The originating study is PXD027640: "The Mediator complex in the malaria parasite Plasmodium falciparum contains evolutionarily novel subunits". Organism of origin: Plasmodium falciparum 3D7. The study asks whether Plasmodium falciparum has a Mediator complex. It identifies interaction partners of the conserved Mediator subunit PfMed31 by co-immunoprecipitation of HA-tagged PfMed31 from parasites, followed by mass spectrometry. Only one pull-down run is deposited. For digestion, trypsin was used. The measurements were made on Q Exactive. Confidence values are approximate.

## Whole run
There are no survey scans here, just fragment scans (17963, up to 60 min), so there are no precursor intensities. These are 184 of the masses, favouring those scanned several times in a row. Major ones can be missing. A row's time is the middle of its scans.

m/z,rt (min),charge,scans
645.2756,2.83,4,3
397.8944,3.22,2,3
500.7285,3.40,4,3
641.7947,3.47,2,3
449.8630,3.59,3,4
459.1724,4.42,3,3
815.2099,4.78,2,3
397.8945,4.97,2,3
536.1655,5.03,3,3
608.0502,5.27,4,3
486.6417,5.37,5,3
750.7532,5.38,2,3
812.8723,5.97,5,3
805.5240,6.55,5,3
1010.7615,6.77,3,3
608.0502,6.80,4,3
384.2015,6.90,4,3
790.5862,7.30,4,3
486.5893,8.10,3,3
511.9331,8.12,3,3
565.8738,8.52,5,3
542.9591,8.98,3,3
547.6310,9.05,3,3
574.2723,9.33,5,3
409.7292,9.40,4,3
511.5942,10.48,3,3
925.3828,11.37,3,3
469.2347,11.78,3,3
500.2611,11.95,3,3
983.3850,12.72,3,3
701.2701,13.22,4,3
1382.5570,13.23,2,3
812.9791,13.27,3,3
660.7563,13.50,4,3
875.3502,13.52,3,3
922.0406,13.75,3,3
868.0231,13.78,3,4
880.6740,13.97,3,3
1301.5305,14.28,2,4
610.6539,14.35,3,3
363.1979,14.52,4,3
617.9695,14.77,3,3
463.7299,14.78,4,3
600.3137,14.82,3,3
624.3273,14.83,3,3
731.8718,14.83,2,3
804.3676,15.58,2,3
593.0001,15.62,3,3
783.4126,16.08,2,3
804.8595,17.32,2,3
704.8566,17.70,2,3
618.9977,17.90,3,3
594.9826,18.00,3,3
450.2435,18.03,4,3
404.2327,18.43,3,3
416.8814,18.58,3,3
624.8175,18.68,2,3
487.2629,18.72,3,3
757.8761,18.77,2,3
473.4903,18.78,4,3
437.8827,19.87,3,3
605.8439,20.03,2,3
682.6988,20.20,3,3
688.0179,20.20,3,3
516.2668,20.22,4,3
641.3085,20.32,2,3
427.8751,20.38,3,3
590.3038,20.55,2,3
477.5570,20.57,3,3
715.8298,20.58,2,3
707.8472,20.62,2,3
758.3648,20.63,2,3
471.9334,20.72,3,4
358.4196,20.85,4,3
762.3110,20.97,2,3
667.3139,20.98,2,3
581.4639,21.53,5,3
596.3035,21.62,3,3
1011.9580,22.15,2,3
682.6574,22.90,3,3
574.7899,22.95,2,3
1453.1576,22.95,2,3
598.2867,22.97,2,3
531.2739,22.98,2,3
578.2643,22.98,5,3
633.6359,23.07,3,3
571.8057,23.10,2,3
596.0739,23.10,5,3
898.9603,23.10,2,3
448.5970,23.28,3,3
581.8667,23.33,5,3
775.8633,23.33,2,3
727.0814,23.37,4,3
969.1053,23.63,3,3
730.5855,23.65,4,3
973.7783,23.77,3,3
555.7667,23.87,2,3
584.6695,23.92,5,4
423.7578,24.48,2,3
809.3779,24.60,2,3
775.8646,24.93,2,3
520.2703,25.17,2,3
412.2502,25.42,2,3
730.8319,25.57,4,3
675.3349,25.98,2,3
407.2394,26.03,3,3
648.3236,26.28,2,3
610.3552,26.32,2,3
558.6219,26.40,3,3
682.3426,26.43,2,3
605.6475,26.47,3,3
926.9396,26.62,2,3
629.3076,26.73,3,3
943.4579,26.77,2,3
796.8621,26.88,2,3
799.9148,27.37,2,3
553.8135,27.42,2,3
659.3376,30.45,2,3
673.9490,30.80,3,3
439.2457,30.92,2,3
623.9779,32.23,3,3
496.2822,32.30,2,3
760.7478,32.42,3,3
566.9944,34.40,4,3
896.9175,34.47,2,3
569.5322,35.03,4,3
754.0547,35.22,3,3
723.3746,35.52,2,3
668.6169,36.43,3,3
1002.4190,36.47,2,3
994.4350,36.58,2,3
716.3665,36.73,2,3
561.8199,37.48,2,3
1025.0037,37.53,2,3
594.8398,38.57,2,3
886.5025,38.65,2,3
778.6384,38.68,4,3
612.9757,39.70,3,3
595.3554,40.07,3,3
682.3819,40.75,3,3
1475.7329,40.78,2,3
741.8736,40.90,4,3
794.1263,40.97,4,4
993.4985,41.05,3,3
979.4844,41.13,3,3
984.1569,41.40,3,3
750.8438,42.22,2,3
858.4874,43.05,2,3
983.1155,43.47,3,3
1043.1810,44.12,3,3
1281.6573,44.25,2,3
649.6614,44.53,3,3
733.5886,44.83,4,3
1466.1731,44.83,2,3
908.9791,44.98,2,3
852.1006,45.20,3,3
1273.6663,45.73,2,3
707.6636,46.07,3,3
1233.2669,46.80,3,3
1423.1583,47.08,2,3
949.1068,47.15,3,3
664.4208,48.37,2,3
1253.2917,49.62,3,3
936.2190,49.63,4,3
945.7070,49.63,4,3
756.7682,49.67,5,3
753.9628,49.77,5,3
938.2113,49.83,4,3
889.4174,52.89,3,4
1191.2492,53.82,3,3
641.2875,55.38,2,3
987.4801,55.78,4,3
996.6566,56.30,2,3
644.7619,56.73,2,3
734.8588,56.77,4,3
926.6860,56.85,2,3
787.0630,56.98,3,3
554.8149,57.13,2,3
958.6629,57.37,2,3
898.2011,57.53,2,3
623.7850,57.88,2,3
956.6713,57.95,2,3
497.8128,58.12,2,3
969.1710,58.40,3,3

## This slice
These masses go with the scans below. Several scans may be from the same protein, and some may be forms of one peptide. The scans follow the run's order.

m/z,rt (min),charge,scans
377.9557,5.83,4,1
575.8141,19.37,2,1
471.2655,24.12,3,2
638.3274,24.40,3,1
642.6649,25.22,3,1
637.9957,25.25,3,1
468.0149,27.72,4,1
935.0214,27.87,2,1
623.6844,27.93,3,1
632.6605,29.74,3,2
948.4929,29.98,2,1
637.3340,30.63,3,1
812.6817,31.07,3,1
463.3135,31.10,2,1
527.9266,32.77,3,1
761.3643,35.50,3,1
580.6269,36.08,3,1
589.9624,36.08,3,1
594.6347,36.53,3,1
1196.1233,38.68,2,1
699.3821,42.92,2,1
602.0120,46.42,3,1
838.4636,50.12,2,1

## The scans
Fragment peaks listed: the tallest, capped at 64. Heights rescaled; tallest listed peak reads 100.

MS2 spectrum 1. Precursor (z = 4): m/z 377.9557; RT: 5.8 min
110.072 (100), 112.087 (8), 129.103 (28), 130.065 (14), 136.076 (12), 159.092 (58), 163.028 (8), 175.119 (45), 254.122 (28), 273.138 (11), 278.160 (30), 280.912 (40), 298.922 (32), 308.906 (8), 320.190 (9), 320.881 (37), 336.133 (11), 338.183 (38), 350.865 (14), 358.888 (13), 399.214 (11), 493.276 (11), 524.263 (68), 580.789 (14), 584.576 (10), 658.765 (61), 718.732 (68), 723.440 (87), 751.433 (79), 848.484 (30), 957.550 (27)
Top hit: RQNRPVPHWYR
Reliability: firm
Peak annotations:
175.119	y1+
338.183	y2+
524.263	y3+
399.214	b3+
278.160	b4++
751.433	b6+
848.484	b7+
493.276	b8++
254.122	y3-NH3++
723.440	a6+
110.072	imm(H)
112.087	imm(R-NH3)
136.076	imm(Y)
159.092	imm(W)

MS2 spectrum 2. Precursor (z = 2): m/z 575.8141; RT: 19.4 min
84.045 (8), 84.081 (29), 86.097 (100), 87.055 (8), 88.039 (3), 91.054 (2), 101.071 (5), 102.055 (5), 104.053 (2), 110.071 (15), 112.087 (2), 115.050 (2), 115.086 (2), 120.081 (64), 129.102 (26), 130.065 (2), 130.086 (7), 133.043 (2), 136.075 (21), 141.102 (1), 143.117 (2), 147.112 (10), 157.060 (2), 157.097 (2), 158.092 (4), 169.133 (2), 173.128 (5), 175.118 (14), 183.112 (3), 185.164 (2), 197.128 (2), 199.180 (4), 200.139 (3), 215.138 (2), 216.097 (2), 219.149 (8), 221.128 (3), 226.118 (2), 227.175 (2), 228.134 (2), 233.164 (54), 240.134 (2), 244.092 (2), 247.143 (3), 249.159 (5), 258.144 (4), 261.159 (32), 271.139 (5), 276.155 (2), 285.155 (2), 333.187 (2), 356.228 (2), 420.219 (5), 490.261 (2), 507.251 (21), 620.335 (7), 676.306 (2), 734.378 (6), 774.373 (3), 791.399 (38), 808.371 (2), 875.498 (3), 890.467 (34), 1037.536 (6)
Top hit: IFVGNISSSAR
Reliability: firm
Peak annotations:
175.118	y1+
333.187	y3+
420.219	y4+
507.251	y5+
620.335	y6+
734.378	y7+
791.399	y8+
890.467	y9+
1037.536	y10+
261.159	b2+
158.092	y1-NH3+
774.373	y8-NH3+
233.164	a2+
129.102	internal VG-CO
157.097	internal VG
200.139	internal NI-CO
219.149	internal FV-CO
228.134	internal NI
247.143	internal FV
271.139	internal VGN
285.155	internal GNI
86.097	imm(L/I)
87.055	imm(N)
112.087	imm(R-NH3)
120.081	imm(F)

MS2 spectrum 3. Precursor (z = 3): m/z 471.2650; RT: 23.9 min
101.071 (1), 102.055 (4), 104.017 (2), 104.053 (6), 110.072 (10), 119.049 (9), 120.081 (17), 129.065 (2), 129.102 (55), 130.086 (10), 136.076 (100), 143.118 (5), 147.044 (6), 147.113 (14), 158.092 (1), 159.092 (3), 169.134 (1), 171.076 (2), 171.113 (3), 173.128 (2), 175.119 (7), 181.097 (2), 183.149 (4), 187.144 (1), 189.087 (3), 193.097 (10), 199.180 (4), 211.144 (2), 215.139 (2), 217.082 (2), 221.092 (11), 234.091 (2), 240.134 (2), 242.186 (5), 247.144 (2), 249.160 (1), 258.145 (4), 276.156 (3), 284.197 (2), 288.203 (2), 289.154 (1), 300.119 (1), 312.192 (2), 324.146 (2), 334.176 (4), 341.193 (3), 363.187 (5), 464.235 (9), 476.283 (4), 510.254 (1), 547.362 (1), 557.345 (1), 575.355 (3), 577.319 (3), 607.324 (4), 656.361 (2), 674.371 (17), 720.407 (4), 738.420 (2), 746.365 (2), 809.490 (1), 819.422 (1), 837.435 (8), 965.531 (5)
Top hit: YGLIKYPLTSEK
Reliability: firm
Peak annotations:
147.113	y1+
276.156	y2+
363.187	y3+
464.235	y4+
577.319	y5+
674.371	y6+
837.435	y7+
965.531	y8+
221.092	b2+
334.176	b3+
575.355	b5+
738.420	b6+
129.102	y1-H2O+
130.086	y1-NH3+
258.145	y2-H2O+
656.361	y6-H2O+
819.422	y7-H2O+
557.345	b5-H2O+
720.407	b6-H2O+
193.097	a2+
547.362	a5+
143.118	internal GL-CO
171.076	internal TS-H2O
171.113	internal GL
183.149	internal PL-CO
187.144	internal LT-CO
189.087	internal TS
211.144	internal PL
215.139	internal LT
217.082	internal SE
242.186	internal IK
284.197	internal GLI
312.192	internal PLT
102.055	imm(E)
136.076	imm(Y)

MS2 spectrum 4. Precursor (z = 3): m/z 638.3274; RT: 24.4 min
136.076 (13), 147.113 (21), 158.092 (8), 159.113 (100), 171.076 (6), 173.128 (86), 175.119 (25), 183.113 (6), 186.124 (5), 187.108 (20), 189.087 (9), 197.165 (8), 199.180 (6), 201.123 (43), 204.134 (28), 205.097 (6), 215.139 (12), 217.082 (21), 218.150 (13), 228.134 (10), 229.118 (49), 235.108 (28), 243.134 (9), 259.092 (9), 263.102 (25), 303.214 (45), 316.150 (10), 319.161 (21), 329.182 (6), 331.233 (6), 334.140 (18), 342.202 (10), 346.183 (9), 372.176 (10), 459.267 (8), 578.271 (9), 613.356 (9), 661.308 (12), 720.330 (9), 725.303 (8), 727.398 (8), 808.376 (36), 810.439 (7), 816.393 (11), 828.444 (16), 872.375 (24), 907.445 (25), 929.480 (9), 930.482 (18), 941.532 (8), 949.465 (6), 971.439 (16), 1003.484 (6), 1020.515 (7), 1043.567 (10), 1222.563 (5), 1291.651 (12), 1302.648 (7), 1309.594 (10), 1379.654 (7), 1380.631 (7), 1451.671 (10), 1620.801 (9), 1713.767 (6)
Top hit: KIEEINTLVFM[Oxidation]C[Carbamidomethyl]DKR selected as M+1
Reliability: firm
Peak annotations:
175.119	y1+
303.214	y2+
578.271	y4+
725.303	y5+
872.375	y6+
971.439	y7+
613.356	b5+
727.398	b6+
828.444	b7+
941.532	b8+
158.092	y1-NH3+
661.308	y5-CH4SO+
808.376	y6-CH4SO+
907.445	y7-CH4SO+
810.439	b7-H2O+

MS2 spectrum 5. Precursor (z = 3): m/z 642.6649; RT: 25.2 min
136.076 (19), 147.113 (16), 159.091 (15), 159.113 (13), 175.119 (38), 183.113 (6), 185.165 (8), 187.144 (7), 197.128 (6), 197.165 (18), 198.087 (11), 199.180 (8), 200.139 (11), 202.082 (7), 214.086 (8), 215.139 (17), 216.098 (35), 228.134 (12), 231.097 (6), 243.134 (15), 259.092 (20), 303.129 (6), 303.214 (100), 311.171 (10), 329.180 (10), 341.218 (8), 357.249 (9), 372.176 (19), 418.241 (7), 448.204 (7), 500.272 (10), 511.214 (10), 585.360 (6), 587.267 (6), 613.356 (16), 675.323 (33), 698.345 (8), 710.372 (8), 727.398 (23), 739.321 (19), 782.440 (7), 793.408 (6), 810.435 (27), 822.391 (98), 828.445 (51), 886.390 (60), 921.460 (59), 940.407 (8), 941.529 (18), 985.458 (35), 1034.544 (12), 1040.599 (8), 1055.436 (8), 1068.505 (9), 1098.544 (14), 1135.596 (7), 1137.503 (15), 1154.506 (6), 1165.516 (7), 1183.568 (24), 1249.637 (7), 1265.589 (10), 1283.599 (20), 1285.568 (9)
Top hit: KIEEINTLVFM[Oxidation]C[Propionamide]DKR
Reliability: good
Peak annotations:
175.119	y1+
303.214	y2+
418.241	y3+
739.321	y5+
886.390	y6+
985.458	y7+
1098.544	y8+
500.272	b4+
613.356	b5+
727.398	b6+
828.445	b7+
941.529	b8+
1040.599	b9+
675.323	y5-CH4SO+
822.391	y6-CH4SO+
921.460	y7-CH4SO+
1034.544	y8-CH4SO+
1135.596	y9-CH4SO+
1249.637	y10-CH4SO+
710.372	b6-NH3+
810.435	b7-H2O+
585.360	a5+
311.171	internal INT-H2O
329.180	internal INT
372.176	internal IEE

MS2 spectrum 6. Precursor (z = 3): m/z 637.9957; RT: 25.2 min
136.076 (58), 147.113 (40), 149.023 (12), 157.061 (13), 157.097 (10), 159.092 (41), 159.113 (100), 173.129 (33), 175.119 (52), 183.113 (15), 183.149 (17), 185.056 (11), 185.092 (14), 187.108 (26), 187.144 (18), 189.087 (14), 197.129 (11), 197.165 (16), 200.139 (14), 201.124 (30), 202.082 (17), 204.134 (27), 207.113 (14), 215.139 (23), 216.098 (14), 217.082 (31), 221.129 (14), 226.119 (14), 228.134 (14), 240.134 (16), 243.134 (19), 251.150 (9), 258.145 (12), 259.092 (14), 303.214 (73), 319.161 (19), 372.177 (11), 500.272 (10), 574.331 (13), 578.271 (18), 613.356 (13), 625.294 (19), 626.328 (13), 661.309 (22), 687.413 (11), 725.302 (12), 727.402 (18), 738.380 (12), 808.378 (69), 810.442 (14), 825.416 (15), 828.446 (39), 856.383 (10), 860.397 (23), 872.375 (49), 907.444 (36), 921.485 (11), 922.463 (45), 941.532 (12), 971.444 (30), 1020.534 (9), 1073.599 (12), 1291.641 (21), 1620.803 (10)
Compared with scan 5, this peptide measures about 14.01 Da lighter. Shared peaks include that scan's b4+, b5+, b6+, b7+, b8+, y1+ and y2+. Shifted by that mass: scan 5's y5+ to 725.302, y6+ to 872.375, y7+ to 971.444.
Top hit: KIEEINTLVFM[Oxidation]C[Carbamidomethyl]DKR
Reliability: firm
Peak annotations:
175.119	y1+
303.214	y2+
578.271	y4+
725.302	y5+
872.375	y6+
971.444	y7+
500.272	b4+
613.356	b5+
727.402	b6+
828.446	b7+
941.532	b8+
661.309	y5-CH4SO+
808.378	y6-CH4SO+
907.444	y7-CH4SO+
1020.534	y8-CH4SO+
810.442	b7-H2O+
372.177	internal IEE

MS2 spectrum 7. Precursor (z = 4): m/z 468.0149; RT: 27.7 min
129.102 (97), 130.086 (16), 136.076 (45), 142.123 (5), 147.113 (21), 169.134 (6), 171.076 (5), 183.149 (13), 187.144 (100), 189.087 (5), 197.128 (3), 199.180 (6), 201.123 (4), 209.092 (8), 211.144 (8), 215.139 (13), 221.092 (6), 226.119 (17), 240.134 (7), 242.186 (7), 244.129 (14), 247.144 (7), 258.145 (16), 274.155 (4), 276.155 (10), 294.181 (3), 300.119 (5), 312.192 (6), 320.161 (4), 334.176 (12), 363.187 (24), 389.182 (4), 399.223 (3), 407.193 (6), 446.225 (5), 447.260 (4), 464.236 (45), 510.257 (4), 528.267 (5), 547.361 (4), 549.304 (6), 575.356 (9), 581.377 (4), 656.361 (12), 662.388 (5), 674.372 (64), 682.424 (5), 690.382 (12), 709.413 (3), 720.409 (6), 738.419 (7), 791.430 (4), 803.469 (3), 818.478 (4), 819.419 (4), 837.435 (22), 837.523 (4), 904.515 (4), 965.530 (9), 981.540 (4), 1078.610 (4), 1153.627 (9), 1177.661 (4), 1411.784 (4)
Against scan 3, this peptide measures about 457.26 Da heavier. The peaks in common include scan 3's y1+, y2+, y3+, y4+, y6+, y7+ and y8+. Shifted by that mass: scan 3's b3+ to 791.430 (b7+ here).
Top hit: TLDKYGLIKYPLTSEK
Reliability: firm
Peak annotations:
147.113	y1+
276.155	y2+
363.187	y3+
464.236	y4+
674.372	y6+
837.435	y7+
965.530	y8+
1078.610	y9+
1411.784	y12+
215.139	b2+
791.430	b7+
904.515	b8+
129.102	y1-H2O+
130.086	y1-NH3+
258.145	y2-H2O+
446.225	y4-H2O+
656.361	y6-H2O+
819.419	y7-H2O+
197.128	b2-H2O+
1177.661	b10-H2O+
187.144	a2+
171.076	internal TS-H2O
183.149	internal PL-CO
189.087	internal TS
211.144	internal PL
221.092	internal YG
242.186	internal IK
244.129	internal DK
294.181	internal PLT-H2O
312.192	internal PLT
334.176	internal YGL
399.223	internal PLTS
407.193	internal DKY
447.260	internal YGLI
528.267	internal PLTSE
136.076	imm(Y)

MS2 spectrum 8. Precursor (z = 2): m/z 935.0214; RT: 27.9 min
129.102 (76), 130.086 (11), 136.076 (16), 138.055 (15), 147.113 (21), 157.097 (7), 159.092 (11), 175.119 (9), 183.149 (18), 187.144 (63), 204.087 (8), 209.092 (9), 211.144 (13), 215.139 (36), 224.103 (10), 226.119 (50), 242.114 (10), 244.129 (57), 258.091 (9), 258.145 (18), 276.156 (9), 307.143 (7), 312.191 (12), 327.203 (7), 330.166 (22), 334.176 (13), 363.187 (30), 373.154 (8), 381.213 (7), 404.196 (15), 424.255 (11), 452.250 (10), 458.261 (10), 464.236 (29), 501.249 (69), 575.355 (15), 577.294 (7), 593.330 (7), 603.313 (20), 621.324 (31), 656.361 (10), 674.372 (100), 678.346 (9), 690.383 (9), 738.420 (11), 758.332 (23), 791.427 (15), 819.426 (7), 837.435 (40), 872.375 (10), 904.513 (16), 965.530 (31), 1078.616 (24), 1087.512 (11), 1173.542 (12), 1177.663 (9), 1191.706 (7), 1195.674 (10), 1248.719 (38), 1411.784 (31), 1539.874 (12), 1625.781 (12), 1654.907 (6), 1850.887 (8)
The same neutral mass as scan 7, at another charge and at about the same time. Recurring here: scan 7's y2+, y3+, y4+, y6+, y7+, y8+, y9+ and y12+.
Top hit: TLDKYGLIKYPLTSEK
Reliability: firm
Peak annotations:
147.113	y1+
276.156	y2+
363.187	y3+
464.236	y4+
674.372	y6+
837.435	y7+
965.530	y8+
1078.616	y9+
1191.706	y10+
1248.719	y11+
1411.784	y12+
1539.874	y13+
1654.907	y14+
215.139	b2+
330.166	b3+
458.261	b4+
621.324	b5+
678.346	b6+
791.427	b7+
904.513	b8+
1195.674	b10+
129.102	y1-H2O+
130.086	y1-NH3+
258.145	y2-H2O+
656.361	y6-H2O+
819.426	y7-H2O+
603.313	b5-H2O+
1177.663	b10-H2O+
187.144	a2+
593.330	a5+
183.149	internal PL-CO
211.144	internal PL
244.129	internal DK
312.191	internal PLT
334.176	internal YGL
136.076	imm(Y)
Looks chimeric with: LEPSGPISTINPC[Carbamidomethyl]PPC[Carbamidomethyl]K, charge 2, m/z 933.96; its peaks: y2+ 307.143, y3+ 404.196, y4+ 501.249, y6+ 758.332, y7+ 872.375, y10+ 1173.542

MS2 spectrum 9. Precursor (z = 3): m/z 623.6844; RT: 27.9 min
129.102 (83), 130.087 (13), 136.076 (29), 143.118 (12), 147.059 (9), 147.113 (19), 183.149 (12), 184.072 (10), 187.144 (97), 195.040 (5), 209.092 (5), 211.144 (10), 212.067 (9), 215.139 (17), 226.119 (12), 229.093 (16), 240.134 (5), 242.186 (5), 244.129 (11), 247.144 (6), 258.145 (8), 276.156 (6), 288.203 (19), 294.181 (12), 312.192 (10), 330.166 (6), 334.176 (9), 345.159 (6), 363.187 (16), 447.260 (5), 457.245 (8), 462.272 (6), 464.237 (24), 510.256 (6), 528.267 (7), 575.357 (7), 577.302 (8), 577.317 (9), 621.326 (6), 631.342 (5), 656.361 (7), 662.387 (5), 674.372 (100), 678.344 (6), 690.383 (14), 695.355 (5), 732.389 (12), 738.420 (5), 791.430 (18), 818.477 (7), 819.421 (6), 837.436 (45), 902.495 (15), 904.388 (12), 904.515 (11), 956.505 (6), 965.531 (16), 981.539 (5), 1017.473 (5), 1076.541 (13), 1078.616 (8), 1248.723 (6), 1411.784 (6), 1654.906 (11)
The same neutral mass as scan 7, at another charge and at about the same time. Shared peaks include that scan's y2+, y3+, y4+, y6+, y7+, y8+, y9+ and y12+.
Top hit: TLDKYGLIKYPLTSEK
Reliability: firm
Peak annotations:
147.113	y1+
276.156	y2+
363.187	y3+
464.237	y4+
577.317	y5+
674.372	y6+
837.436	y7+
965.531	y8+
1078.616	y9+
1248.723	y11+
1411.784	y12+
1654.906	y14+
215.139	b2+
330.166	b3+
621.326	b5+
678.344	b6+
791.430	b7+
904.515	b8+
129.102	y1-H2O+
130.087	y1-NH3+
258.145	y2-H2O+
656.361	y6-H2O+
819.421	y7-H2O+
187.144	a2+
183.149	internal PL-CO
211.144	internal PL
242.186	internal IK
244.129	internal DK
294.181	internal PLT-H2O
312.192	internal PLT
334.176	internal YGL
447.260	internal YGLI
462.272	internal KYGL
528.267	internal PLTSE
136.076	imm(Y)

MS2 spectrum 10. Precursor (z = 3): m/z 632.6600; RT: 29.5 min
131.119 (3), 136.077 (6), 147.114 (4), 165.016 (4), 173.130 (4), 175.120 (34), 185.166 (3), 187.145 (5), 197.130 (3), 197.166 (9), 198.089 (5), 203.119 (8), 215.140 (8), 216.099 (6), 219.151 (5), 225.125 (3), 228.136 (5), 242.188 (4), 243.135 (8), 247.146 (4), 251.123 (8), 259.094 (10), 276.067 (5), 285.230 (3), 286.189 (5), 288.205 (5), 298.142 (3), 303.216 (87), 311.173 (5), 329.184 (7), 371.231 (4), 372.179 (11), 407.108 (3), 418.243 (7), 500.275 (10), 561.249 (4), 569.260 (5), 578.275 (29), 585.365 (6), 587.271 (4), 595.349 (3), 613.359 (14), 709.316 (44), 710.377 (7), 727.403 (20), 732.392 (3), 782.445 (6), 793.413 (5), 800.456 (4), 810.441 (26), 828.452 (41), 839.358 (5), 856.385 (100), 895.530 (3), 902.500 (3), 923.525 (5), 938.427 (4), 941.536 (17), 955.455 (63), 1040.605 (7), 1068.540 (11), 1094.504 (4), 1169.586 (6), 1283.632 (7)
Against scan 6, the neutral mass is about 16.01 Da lighter. Recurring here: that scan's b4+, b5+, b6+, b7+, b8+, y1+, y2+ and y4+. Moved by the same mass: scan 6's y6+ to 856.385, y7+ to 955.455.
Top hit: KIEEINTLVFMC[Carbamidomethyl]DKR
Reliability: firm
Peak annotations:
175.120	y1+
303.216	y2+
418.243	y3+
578.275	y4+
709.316	y5+
856.385	y6+
955.455	y7+
1068.540	y8+
1169.586	y9+
1283.632	y10+
242.188	b2+
371.231	b3+
500.275	b4+
613.359	b5+
727.403	b6+
828.452	b7+
941.536	b8+
1040.605	b9+
286.189	y2-NH3+
561.249	y4-NH3+
839.358	y6-NH3+
938.427	y7-NH3+
595.349	b5-H2O+
710.377	b6-NH3+
810.441	b7-H2O+
923.525	b8-H2O+
585.365	a5+
800.456	a7+
187.145	internal TL-CO
197.130	internal TL-H2O
198.089	internal NT-H2O
215.140	internal TL
216.099	internal NT
219.151	internal VF-CO
225.125	internal IE-H2O
228.136	internal IN
243.135	internal IE
247.146	internal VF
259.094	internal EE
276.067	internal C[Carbamidomethyl]D
311.173	internal INT-H2O
329.184	internal INT
372.179	internal IEE
407.108	internal MC[Carbamidomethyl]D

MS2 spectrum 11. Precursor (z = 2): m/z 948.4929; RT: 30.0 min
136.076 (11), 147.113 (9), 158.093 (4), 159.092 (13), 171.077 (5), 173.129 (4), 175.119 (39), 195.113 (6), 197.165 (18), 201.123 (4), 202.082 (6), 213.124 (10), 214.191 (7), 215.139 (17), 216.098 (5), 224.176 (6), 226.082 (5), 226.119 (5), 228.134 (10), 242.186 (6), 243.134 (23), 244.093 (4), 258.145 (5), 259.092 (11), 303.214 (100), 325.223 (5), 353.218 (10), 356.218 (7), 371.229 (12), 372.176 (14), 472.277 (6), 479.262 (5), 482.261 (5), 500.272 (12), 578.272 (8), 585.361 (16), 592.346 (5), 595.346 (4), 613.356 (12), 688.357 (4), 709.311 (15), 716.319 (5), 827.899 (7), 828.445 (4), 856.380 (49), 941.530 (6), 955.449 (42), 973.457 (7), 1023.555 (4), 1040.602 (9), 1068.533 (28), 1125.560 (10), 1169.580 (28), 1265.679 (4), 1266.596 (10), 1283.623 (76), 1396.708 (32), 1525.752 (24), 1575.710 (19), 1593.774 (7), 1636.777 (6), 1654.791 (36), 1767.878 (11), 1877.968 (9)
The same neutral mass as scan 10, at another charge. Shared peaks include that scan's y2+, y4+, y5+, y6+, y7+, y8+, y9+ and y10+.
Top hit: KIEEINTLVFMC[Carbamidomethyl]DKR
Reliability: firm
Peak annotations:
175.119	y1+
303.214	y2+
578.272	y4+
709.311	y5+
856.380	y6+
955.449	y7+
1068.533	y8+
1169.580	y9+
1283.623	y10+
1396.708	y11+
1525.752	y12+
1654.791	y13+
827.899	y13++
1767.878	y14+
242.186	b2+
371.229	b3+
500.272	b4+
613.356	b5+
828.445	b7+
941.530	b8+
1040.602	b9+
1593.774	b13+
158.093	y1-NH3+
1266.596	y10-NH3+
1636.777	y13-H2O+
224.176	b2-H2O+
353.218	b3-H2O+
482.261	b4-H2O+
595.346	b5-H2O+
214.191	a2+
472.277	a4+
585.361	a5+
215.139	internal TL
216.098	internal NT
228.134	internal IN
243.134	internal IE
259.092	internal EE
372.176	internal IEE

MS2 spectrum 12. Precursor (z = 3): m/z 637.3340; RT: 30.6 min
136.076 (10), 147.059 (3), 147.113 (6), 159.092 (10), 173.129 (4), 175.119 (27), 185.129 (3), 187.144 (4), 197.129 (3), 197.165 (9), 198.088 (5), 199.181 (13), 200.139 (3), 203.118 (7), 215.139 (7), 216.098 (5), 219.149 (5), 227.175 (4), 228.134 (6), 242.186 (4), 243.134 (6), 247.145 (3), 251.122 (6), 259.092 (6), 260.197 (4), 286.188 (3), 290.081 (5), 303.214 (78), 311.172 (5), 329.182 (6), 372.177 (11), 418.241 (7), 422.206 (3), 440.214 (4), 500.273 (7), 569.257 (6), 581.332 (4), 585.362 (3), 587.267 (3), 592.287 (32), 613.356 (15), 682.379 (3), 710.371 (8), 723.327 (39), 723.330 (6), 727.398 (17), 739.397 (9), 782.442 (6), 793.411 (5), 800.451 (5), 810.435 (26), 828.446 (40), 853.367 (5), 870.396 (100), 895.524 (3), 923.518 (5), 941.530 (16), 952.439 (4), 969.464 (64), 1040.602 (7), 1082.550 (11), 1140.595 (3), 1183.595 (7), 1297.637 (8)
Compared with scan 11, this peptide measures about 14.01 Da heavier. Shared peaks include that scan's b2+, b4+, b5+, b7+, b8+, b9+, y1+ and y2+. Moved by the same mass: that scan's y4+ to 592.287, y5+ to 723.327, y6+ to 870.396, y7+ to 969.464, y8+ to 1082.550.
Top hit: KIEEINTLVFMC[Propionamide]DKR
Reliability: good
Peak annotations:
175.119	y1+
303.214	y2+
418.241	y3+
592.287	y4+
723.327	y5+
870.396	y6+
969.464	y7+
1082.550	y8+
1183.595	y9+
1297.637	y10+
242.186	b2+
500.273	b4+
613.356	b5+
727.398	b6+
828.446	b7+
941.530	b8+
1040.602	b9+
286.188	y2-NH3+
853.367	y6-NH3+
952.439	y7-NH3+
710.371	b6-NH3+
810.435	b7-H2O+
923.518	b8-H2O+
585.362	a5+
800.451	a7+
187.144	internal TL-CO
197.129	internal TL-H2O
198.088	internal NT-H2O
200.139	internal IN-CO
215.139	internal TL
216.098	internal NT
219.149	internal VF-CO
228.134	internal IN
243.134	internal IE
247.145	internal VF
259.092	internal EE
290.081	internal C[Propionamide]D
311.172	internal INT-H2O
329.182	internal INT
372.177	internal IEE

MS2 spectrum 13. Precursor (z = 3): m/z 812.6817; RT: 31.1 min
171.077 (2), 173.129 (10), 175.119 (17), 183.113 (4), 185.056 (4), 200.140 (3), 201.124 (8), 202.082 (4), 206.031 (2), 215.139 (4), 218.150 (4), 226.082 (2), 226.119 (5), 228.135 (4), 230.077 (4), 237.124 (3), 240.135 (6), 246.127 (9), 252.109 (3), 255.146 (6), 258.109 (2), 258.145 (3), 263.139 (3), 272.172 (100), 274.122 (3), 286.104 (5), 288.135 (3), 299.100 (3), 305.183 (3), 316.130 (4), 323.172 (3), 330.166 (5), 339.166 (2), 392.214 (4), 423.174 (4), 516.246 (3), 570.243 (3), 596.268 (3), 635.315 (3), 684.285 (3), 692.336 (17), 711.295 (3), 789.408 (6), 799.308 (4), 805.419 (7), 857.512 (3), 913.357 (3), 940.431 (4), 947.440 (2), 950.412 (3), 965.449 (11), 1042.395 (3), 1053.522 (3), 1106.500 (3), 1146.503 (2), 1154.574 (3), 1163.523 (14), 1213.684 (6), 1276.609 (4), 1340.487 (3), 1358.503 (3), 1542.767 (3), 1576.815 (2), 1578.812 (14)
Top hit: GNNHFNDNENDSIC[Carbamidomethyl]IGTFDPR
Reliability: firm
Peak annotations:
175.119	y1+
272.172	y2+
635.315	y5+
692.336	y6+
805.419	y7+
965.449	y8+
423.174	b4+
570.243	b5+
684.285	b6+
799.308	b7+
913.357	b8+
1042.395	b9+
1358.503	b12+
255.146	y2-NH3+
947.440	y8-H2O+
1340.487	b12-H2O+
173.129	internal SI-CO
183.113	internal SI-H2O
201.124	internal SI
202.082	internal ND-CO
230.077	internal ND
246.127	internal IC[Carbamidomethyl]-CO
252.109	internal NH
274.122	internal IC[Carbamidomethyl]

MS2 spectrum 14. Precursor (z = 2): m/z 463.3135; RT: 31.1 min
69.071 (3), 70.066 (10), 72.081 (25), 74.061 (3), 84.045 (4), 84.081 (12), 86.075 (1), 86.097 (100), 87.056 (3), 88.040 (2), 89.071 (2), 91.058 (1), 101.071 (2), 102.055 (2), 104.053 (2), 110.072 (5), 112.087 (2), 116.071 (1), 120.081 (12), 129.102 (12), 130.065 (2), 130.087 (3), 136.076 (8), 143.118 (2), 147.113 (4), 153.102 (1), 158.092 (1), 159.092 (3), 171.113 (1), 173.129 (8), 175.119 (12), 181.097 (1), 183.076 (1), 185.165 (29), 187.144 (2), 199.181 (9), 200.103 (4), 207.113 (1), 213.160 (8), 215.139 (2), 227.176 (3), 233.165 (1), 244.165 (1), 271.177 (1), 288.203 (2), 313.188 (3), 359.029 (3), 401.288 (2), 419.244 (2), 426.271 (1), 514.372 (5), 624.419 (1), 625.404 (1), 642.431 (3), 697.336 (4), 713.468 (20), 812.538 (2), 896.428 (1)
Top hit: LVAQLLIR
Reliability: firm
Peak annotations:
175.119	y1+
288.203	y2+
401.288	y3+
514.372	y4+
642.431	y5+
713.468	y6+
812.538	y7+
213.160	b2+
158.092	y1-NH3+
271.177	y2-NH3+
625.404	y5-NH3+
185.165	a2+
143.118	internal VA-CO
171.113	internal VA
199.181	internal LL-CO
200.103	internal AQ
227.176	internal LL
313.188	internal AQL
426.271	internal AQLL
72.081	imm(V)
84.045	imm(Q-NH3)
86.097	imm(L/I)
101.071	imm(Q)
112.087	imm(R-NH3)

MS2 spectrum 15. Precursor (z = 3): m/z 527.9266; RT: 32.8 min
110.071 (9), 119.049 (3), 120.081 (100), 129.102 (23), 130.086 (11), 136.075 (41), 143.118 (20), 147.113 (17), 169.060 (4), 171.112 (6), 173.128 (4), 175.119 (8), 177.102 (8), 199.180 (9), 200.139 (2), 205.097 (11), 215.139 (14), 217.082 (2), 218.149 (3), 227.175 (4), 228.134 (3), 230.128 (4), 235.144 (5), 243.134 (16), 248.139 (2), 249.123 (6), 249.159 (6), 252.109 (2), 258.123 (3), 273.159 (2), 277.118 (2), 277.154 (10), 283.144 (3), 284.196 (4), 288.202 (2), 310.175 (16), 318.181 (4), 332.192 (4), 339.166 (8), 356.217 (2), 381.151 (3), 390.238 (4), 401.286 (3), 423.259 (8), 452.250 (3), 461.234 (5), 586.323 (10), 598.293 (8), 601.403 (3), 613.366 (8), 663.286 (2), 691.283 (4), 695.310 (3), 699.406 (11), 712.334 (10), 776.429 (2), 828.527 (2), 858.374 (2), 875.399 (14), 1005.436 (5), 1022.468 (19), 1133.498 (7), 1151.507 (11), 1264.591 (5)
Top hit: FGIIEFYNHENAK
Reliability: firm
Peak annotations:
147.113	y1+
218.149	y2+
332.192	y3+
461.234	y4+
598.293	y5+
712.334	y6+
875.399	y7+
1022.468	y8+
1151.507	y9+
1264.591	y10+
205.097	b2+
318.181	b3+
129.102	y1-H2O+
130.086	y1-NH3+
200.139	y2-H2O+
695.310	y6-NH3+
858.374	y7-NH3+
1005.436	y8-NH3+
1133.498	y9-H2O+
177.102	a2+
143.118	internal GI-CO
171.112	internal GI
199.180	internal II-CO
215.139	internal IE-CO
227.175	internal II
243.134	internal IE
249.123	internal EF-CO
252.109	internal NH
277.118	internal EF
284.196	internal GII
356.217	internal IIE
381.151	internal NHE
110.071	imm(H)
120.081	imm(F)
136.075	imm(Y)

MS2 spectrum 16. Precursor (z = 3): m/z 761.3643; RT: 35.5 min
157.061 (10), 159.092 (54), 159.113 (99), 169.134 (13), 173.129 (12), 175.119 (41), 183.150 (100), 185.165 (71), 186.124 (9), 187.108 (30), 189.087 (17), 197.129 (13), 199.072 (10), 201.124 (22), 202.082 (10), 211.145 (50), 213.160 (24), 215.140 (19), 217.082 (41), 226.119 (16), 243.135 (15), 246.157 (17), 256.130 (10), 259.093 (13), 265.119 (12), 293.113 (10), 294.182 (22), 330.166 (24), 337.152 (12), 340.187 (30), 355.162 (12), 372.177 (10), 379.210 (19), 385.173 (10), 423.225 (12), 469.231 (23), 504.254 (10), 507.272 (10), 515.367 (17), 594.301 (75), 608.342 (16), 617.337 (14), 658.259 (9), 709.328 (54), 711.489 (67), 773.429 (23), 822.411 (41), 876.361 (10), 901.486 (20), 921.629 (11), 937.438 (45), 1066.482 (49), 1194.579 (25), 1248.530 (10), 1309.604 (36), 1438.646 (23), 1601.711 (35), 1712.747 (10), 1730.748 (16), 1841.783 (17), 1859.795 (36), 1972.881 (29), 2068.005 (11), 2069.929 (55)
Top hit: LVPLEEYEDKEDIDSQGFR
Reliability: firm
Peak annotations:
175.119	y1+
379.210	y3+
507.272	y4+
594.301	y5+
709.328	y6+
822.411	y7+
937.438	y8+
1066.482	y9+
1194.579	y10+
1309.604	y11+
1438.646	y12+
1601.711	y13+
1730.748	y14+
1859.795	y15+
1972.881	y16+
2069.929	y17+
213.160	b2+
1712.747	y14-H2O+
1841.783	y15-H2O+
185.165	a2+
169.134	internal VP-CO
183.150	internal PL-CO
197.129	internal VP
211.145	internal PL
215.140	internal LE-CO
243.135	internal LE
259.093	internal EE
265.119	internal EY-CO
293.113	internal EY
340.187	internal PLE
372.177	internal LEE
469.231	internal PLEE

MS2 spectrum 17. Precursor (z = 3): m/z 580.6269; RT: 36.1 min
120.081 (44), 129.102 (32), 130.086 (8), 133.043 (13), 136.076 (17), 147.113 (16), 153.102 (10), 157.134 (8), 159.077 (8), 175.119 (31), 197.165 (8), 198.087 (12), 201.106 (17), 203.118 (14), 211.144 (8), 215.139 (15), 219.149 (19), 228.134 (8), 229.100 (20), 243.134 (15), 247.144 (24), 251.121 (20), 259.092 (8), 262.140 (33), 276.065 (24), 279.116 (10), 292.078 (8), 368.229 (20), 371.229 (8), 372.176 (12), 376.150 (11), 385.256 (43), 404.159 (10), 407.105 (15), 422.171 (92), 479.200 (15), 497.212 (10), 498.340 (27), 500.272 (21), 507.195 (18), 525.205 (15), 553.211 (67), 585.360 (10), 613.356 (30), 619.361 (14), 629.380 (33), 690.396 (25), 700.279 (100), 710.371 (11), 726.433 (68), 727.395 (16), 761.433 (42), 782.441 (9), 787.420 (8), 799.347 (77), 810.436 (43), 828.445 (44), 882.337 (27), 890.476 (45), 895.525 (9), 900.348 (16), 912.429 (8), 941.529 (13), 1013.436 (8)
Relative to scan 10, the neutral mass is about 156.10 Da lighter. Shared peaks include scan 10's b3+, b4+, b5+, b6+, b7+ and b8+. Moved by the same mass: scan 10's y2+ to 147.113 (y1+ here), y3+ to 262.140 (y2+ here), y4+ to 422.171 (y3+ here), y5+ to 553.211 (y4+ here), y6+ to 700.279 (y5+ here).
Top hit: KIEEINTLVFMC[Carbamidomethyl]DK
Reliability: firm
Peak annotations:
147.113	y1+
262.140	y2+
422.171	y3+
553.211	y4+
700.279	y5+
799.347	y6+
912.429	y7+
371.229	b3+
500.272	b4+
613.356	b5+
727.395	b6+
828.445	b7+
941.529	b8+
129.102	y1-H2O+
130.086	y1-NH3+
404.159	y3-H2O+
710.371	b6-NH3+
810.436	b7-H2O+
585.360	a5+
215.139	internal TL
219.149	internal VF-CO
228.134	internal IN
243.134	internal IE
247.144	internal VF
251.121	internal FM-CO
259.092	internal EE
276.065	internal C[Carbamidomethyl]D
279.116	internal FM
292.078	internal MC[Carbamidomethyl]
372.176	internal IEE
407.105	internal MC[Carbamidomethyl]D
120.081	imm(F)
133.043	imm(C(cam))

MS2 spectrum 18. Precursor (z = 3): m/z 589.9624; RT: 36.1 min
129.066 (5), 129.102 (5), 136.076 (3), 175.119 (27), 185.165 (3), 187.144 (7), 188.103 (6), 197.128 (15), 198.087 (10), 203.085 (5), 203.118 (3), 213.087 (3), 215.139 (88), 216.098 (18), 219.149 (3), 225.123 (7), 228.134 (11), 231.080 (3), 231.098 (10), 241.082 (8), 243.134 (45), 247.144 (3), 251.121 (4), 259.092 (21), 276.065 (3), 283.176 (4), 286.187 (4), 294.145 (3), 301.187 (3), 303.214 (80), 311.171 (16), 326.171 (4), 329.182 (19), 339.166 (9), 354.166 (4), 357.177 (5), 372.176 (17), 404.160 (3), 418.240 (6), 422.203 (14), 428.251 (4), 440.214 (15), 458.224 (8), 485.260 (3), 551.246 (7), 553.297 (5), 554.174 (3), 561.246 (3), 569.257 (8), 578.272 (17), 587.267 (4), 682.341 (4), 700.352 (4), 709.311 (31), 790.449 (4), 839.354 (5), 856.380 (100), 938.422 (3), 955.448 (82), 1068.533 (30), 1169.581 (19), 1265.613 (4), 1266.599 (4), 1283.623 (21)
Against scan 10, the neutral mass is about 128.09 Da lighter. The peaks in common include scan 10's y3+, y4+, y5+, y6+, y7+, y8+, y9+ and y10+. Moved by the same mass: scan 10's b3+ to 243.134 (b2+ here), b4+ to 372.176 (b3+ here), b5+ to 485.260 (b4+ here), b7+ to 700.352 (b6+ here).
Top hit: IEEINTLVFMC[Carbamidomethyl]DKR
Reliability: firm
Peak annotations:
175.119	y1+
303.214	y2+
418.240	y3+
578.272	y4+
709.311	y5+
856.380	y6+
955.448	y7+
1068.533	y8+
1169.581	y9+
1283.623	y10+
243.134	b2+
372.176	b3+
485.260	b4+
700.352	b6+
286.187	y2-NH3+
561.246	y4-NH3+
839.354	y6-NH3+
938.422	y7-NH3+
1265.613	y10-H2O+
1266.599	y10-NH3+
225.123	b2-H2O+
354.166	b3-H2O+
682.341	b6-H2O+
215.139	a2+
188.103	internal NT-CO
198.087	internal NT-H2O
216.098	internal NT
219.149	internal VF-CO
228.134	internal IN
231.098	internal EE-CO
241.082	internal EE-H2O
247.144	internal VF
259.092	internal EE
276.065	internal C[Carbamidomethyl]D
311.171	internal INT-H2O
329.182	internal INT
339.166	internal EIN-H2O
357.177	internal EIN
404.160	internal C[Carbamidomethyl]DK
428.251	internal NTLV
458.224	internal EINT
554.174	internal FMC[Carbamidomethyl]D

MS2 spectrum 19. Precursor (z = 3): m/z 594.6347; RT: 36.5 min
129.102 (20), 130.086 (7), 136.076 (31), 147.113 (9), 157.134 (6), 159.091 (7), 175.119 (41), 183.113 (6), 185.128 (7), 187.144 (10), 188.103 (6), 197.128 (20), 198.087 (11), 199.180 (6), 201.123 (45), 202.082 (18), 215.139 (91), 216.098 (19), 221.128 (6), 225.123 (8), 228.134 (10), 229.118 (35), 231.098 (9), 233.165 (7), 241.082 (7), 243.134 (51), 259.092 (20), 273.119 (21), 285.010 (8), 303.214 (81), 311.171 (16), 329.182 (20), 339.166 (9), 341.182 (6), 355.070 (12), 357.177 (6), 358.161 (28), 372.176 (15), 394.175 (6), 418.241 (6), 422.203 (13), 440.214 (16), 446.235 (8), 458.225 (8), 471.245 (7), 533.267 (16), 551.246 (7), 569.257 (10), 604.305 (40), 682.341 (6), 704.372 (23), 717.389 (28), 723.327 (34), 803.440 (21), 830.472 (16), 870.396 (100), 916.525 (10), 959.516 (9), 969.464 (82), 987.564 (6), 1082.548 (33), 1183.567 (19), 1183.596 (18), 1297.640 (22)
Compared with scan 18, the neutral mass is about 14.02 Da heavier. Shared peaks include that scan's b2+, b3+, y1+, y2+ and y3+. Shifted by that mass: scan 18's y5+ to 723.327, y6+ to 870.396, y7+ to 969.464, y8+ to 1082.548, y9+ to 1183.596.
Top hit: IEEINTLVFMC[Propionamide]DKR
Reliability: fair
Peak annotations:
175.119	y1+
303.214	y2+
418.241	y3+
723.327	y5+
870.396	y6+
969.464	y7+
1082.548	y8+
1183.596	y9+
1297.640	y10+
243.134	b2+
372.176	b3+
533.267	y8-NH3++
225.123	b2-H2O+
682.341	b6-H2O+
215.139	a2+
188.103	internal NT-CO
198.087	internal NT-H2O
216.098	internal NT
228.134	internal IN
231.098	internal EE-CO
241.082	internal EE-H2O
259.092	internal EE
311.171	internal INT-H2O
329.182	internal INT
339.166	internal EIN-H2O
357.177	internal EIN
458.225	internal EINT

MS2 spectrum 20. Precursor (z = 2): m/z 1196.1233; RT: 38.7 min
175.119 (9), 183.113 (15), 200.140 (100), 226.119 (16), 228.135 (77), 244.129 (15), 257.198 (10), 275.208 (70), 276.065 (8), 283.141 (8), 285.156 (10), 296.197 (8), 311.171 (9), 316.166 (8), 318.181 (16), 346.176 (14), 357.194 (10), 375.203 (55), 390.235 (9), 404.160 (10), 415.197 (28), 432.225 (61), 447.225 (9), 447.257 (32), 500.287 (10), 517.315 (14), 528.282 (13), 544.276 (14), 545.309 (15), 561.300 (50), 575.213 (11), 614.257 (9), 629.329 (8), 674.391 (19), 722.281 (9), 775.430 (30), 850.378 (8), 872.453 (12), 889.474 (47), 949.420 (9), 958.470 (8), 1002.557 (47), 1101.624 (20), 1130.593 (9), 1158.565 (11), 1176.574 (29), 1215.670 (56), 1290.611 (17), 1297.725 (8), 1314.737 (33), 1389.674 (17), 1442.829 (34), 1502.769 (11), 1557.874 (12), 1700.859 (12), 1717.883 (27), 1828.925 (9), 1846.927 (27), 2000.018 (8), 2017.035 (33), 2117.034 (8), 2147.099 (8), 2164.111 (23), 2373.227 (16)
Top hit: NLFGIEC[Carbamidomethyl]DKVNVLNTLNGDKK
Reliability: firm
Peak annotations:
275.208	y2+
390.235	y3+
447.257	y4+
561.300	y5+
775.430	y7+
889.474	y8+
1002.557	y9+
1101.624	y10+
1215.670	y11+
1314.737	y12+
1442.829	y13+
1557.874	y14+
1846.927	y16+
2017.035	y18+
2164.111	y19+
228.135	b2+
375.203	b3+
432.225	b4+
545.309	b5+
1176.574	b10+
1290.611	b11+
1389.674	b12+
1502.769	b13+
2117.034	b19+
257.198	y2-H2O+
544.276	y5-NH3+
872.453	y8-NH3+
1828.925	y16-H2O+
2000.018	y18-NH3+
2147.099	y19-NH3+
1130.593	y20-NH3++
357.194	b3-H2O+
415.197	b4-NH3+
528.282	b5-NH3+
1158.565	b10-H2O+
200.140	a2+
517.315	a5+
244.129	internal DK
276.065	internal C[Carbamidomethyl]D
285.156	internal LNG
318.181	internal LFG
404.160	internal C[Carbamidomethyl]DK
447.225	internal FGIE

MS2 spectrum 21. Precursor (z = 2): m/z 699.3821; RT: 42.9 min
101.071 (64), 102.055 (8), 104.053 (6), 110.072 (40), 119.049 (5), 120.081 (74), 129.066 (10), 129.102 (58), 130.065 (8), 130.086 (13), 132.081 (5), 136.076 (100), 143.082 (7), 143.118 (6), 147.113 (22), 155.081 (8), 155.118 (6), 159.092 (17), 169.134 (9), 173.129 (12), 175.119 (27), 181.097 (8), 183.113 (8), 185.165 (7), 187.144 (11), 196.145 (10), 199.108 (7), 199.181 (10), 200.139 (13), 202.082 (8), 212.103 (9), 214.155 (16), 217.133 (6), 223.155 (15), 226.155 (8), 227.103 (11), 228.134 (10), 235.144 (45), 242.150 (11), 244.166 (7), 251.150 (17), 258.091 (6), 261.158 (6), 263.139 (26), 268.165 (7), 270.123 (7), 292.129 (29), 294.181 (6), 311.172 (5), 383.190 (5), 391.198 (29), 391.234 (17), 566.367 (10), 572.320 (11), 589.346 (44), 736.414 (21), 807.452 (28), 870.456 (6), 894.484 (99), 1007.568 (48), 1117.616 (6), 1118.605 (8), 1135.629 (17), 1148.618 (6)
Top hit: VYQISAFPGIFR
Reliability: firm
Peak annotations:
175.119	y1+
589.346	y5+
736.414	y6+
807.452	y7+
894.484	y8+
1007.568	y9+
1135.629	y10+
263.139	b2+
391.198	b3+
572.320	y5-NH3+
1117.616	y10-H2O+
1118.605	y10-NH3+
235.144	a2+
155.081	internal PG
214.155	internal QI-CO
242.150	internal QI
261.158	internal IF
268.165	internal PGI
292.129	internal YQ
101.071	imm(Q)
120.081	imm(F)
136.076	imm(Y)

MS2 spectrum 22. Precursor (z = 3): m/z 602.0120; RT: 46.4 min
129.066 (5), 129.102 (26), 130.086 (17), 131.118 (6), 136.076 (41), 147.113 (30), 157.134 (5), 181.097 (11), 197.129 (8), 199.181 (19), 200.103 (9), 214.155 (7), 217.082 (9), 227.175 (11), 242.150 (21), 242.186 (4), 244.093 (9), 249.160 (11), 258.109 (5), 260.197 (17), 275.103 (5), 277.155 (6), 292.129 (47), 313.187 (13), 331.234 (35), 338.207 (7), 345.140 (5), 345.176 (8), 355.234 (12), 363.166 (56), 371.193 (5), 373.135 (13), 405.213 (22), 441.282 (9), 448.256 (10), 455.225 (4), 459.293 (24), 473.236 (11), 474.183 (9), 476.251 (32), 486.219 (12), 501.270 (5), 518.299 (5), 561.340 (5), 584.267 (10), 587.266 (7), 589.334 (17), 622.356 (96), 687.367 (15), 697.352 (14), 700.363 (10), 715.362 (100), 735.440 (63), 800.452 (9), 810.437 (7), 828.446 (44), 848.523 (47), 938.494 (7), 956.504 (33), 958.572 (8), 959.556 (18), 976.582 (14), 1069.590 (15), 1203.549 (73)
Top hit: KTDQELLQLIYQAIK
Reliability: firm
Peak annotations:
147.113	y1+
260.197	y2+
331.234	y3+
459.293	y4+
622.356	y5+
735.440	y6+
848.523	y7+
976.582	y8+
345.176	b3+
473.236	b4+
715.362	b6+
828.446	b7+
956.504	b8+
1069.590	b9+
129.102	y1-H2O+
130.086	y1-NH3+
242.186	y2-H2O+
441.282	y4-H2O+
959.556	y8-NH3+
455.225	b4-H2O+
584.267	b5-H2O+
697.352	b6-H2O+
810.437	b7-H2O+
938.494	b8-H2O+
687.367	a6+
800.452	a7+
199.181	internal LL-CO
200.103	internal QA
214.155	internal LQ-CO
217.082	internal TD
227.175	internal LL
242.150	internal LQ
244.093	internal DQ
249.160	internal IY-CO
258.109	internal QE
277.155	internal IY
292.129	internal YQ
313.187	internal QAI
345.140	internal TDQ
355.234	internal LLQ
363.166	internal YQA
371.193	internal QEL
373.135	internal DQE
405.213	internal IYQ
474.183	internal TDQE
476.251	internal IYQA
486.219	internal DQEL
518.299	internal QLIY
136.076	imm(Y)

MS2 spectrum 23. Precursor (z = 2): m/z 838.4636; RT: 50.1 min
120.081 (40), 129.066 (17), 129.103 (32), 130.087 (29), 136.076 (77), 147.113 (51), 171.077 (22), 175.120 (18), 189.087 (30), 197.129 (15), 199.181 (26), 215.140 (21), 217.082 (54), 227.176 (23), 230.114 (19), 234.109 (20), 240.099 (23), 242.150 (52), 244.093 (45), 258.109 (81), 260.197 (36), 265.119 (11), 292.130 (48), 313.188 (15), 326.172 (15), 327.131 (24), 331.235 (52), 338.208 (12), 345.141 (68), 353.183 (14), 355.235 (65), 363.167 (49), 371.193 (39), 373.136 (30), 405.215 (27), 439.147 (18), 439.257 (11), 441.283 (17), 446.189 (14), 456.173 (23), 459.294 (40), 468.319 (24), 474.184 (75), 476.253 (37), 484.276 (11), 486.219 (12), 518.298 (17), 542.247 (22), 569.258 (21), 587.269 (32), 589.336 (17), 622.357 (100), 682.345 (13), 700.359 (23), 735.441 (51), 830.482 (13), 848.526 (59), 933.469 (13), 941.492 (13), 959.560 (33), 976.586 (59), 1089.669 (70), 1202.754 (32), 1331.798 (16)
Relative to scan 22, the neutral mass is about 128.10 Da lighter. Recurring here: that scan's y1+, y2+, y3+, y4+, y5+, y6+, y7+ and y8+. Moved by the same mass: scan 22's b4+ to 345.141 (b3+ here), b6+ to 587.269 (b5+ here), b7+ to 700.359 (b6+ here), b9+ to 941.492 (b8+ here).
Top hit: TDQELLQLIYQAIK
Reliability: firm
Peak annotations:
147.113	y1+
260.197	y2+
331.235	y3+
459.294	y4+
622.357	y5+
735.441	y6+
848.526	y7+
976.586	y8+
1089.669	y9+
1202.754	y10+
1331.798	y11+
217.082	b2+
345.141	b3+
474.184	b4+
587.269	b5+
700.359	b6+
941.492	b8+
129.103	y1-H2O+
130.087	y1-NH3+
441.283	y4-H2O+
959.560	y8-NH3+
327.131	b3-H2O+
456.173	b4-H2O+
569.258	b5-H2O+
682.345	b6-H2O+
189.087	a2+
446.189	a4+
199.181	internal LL-CO
227.176	internal LL
230.114	internal QE-CO
240.099	internal QE-H2O
242.150	internal LQ
244.093	internal DQ
258.109	internal QE
292.130	internal YQ
313.188	internal QAI
353.183	internal QEL-H2O
355.235	internal LLQ
363.167	internal YQA
371.193	internal QEL
373.136	internal DQE
405.215	internal IYQ
468.319	internal LLQL
476.253	internal IYQA
484.276	internal QELL
486.219	internal DQEL
518.298	internal QLIY
136.076	imm(Y)

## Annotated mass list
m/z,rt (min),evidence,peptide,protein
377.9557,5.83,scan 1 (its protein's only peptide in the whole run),RQNRPVPHWYR,60S ribosomal protein L39 (C0H4H3) (rests on one peptide)
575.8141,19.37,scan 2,IFVGNISSSAR,"RNA-binding protein, putative (Q8IJZ3)"
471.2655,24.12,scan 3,YGLIKYPLTSEK,60S ribosomal protein L23 (Q8IE82)
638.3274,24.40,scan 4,KIEEINTLVFM[Oxidation]C[Carbamidomethyl]DKR selected as M+1,60S ribosomal protein L23 (Q8IE82)
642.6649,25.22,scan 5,KIEEINTLVFM[Oxidation]C[Propionamide]DKR,60S ribosomal protein L23 (Q8IE82)
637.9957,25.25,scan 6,KIEEINTLVFM[Oxidation]C[Carbamidomethyl]DKR,60S ribosomal protein L23 (Q8IE82)
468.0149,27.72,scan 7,TLDKYGLIKYPLTSEK,60S ribosomal protein L23 (Q8IE82)
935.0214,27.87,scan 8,TLDKYGLIKYPLTSEK,60S ribosomal protein L23 (Q8IE82)
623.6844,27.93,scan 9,TLDKYGLIKYPLTSEK,60S ribosomal protein L23 (Q8IE82)
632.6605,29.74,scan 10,KIEEINTLVFMC[Carbamidomethyl]DKR,60S ribosomal protein L23 (Q8IE82)
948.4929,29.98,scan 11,KIEEINTLVFMC[Carbamidomethyl]DKR,60S ribosomal protein L23 (Q8IE82)
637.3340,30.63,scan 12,KIEEINTLVFMC[Propionamide]DKR,60S ribosomal protein L23 (Q8IE82)
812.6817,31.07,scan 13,GNNHFNDNENDSIC[Carbamidomethyl]IGTFDPR,Uncharacterized protein (Q8IBB4)
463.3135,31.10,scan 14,LVAQLLIR,Uncharacterized protein (Q8IBB4)
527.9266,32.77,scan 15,FGIIEFYNHENAK,"RNA-binding protein, putative (Q8IJZ3)"
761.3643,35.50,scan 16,LVPLEEYEDKEDIDSQGFR,Uncharacterized protein (Q8IBB4)
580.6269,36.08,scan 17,KIEEINTLVFMC[Carbamidomethyl]DK,60S ribosomal protein L23 (Q8IE82)
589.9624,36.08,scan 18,IEEINTLVFMC[Carbamidomethyl]DKR,60S ribosomal protein L23 (Q8IE82)
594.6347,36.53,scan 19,IEEINTLVFMC[Propionamide]DKR (uncertain),"60S ribosomal protein L23 (Q8IE82), if the peptide is right"
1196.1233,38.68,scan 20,NLFGIEC[Carbamidomethyl]DKVNVLNTLNGDKK,60S ribosomal protein L23 (Q8IE82)
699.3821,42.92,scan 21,VYQISAFPGIFR,Uncharacterized protein (Q8IBB4)
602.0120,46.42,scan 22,KTDQELLQLIYQAIK,Uncharacterized protein (Q8IBB4)
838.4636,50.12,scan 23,TDQELLQLIYQAIK,Uncharacterized protein (Q8IBB4)

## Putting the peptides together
- Scans 2 and 15: 2 peptides of RNA-binding protein, putative (PF3D7_1004400, Q8IJZ3). These scans cover residues 333-343 and 481-493 of its 880 residues.
- Scans 3, 4, 5, 6, 7, 8, 9, 10, 11, 12, 17, 18 and 20: 6 peptides of 60S ribosomal protein L23 (PF3D7_1323400, Q8IE82). These scans cover residues 104-119, 123-137 and 149-169 of its 190 residues. Scan 19 may belong here too.
- Scans 13, 14, 16, 21, 22 and 23: 6 peptides of Uncharacterized protein (PF3D7_0828300, Q8IBB4). These scans cover residues 380-400, 408-415, 441-459, 461-472 and 496-510 of its 552 residues.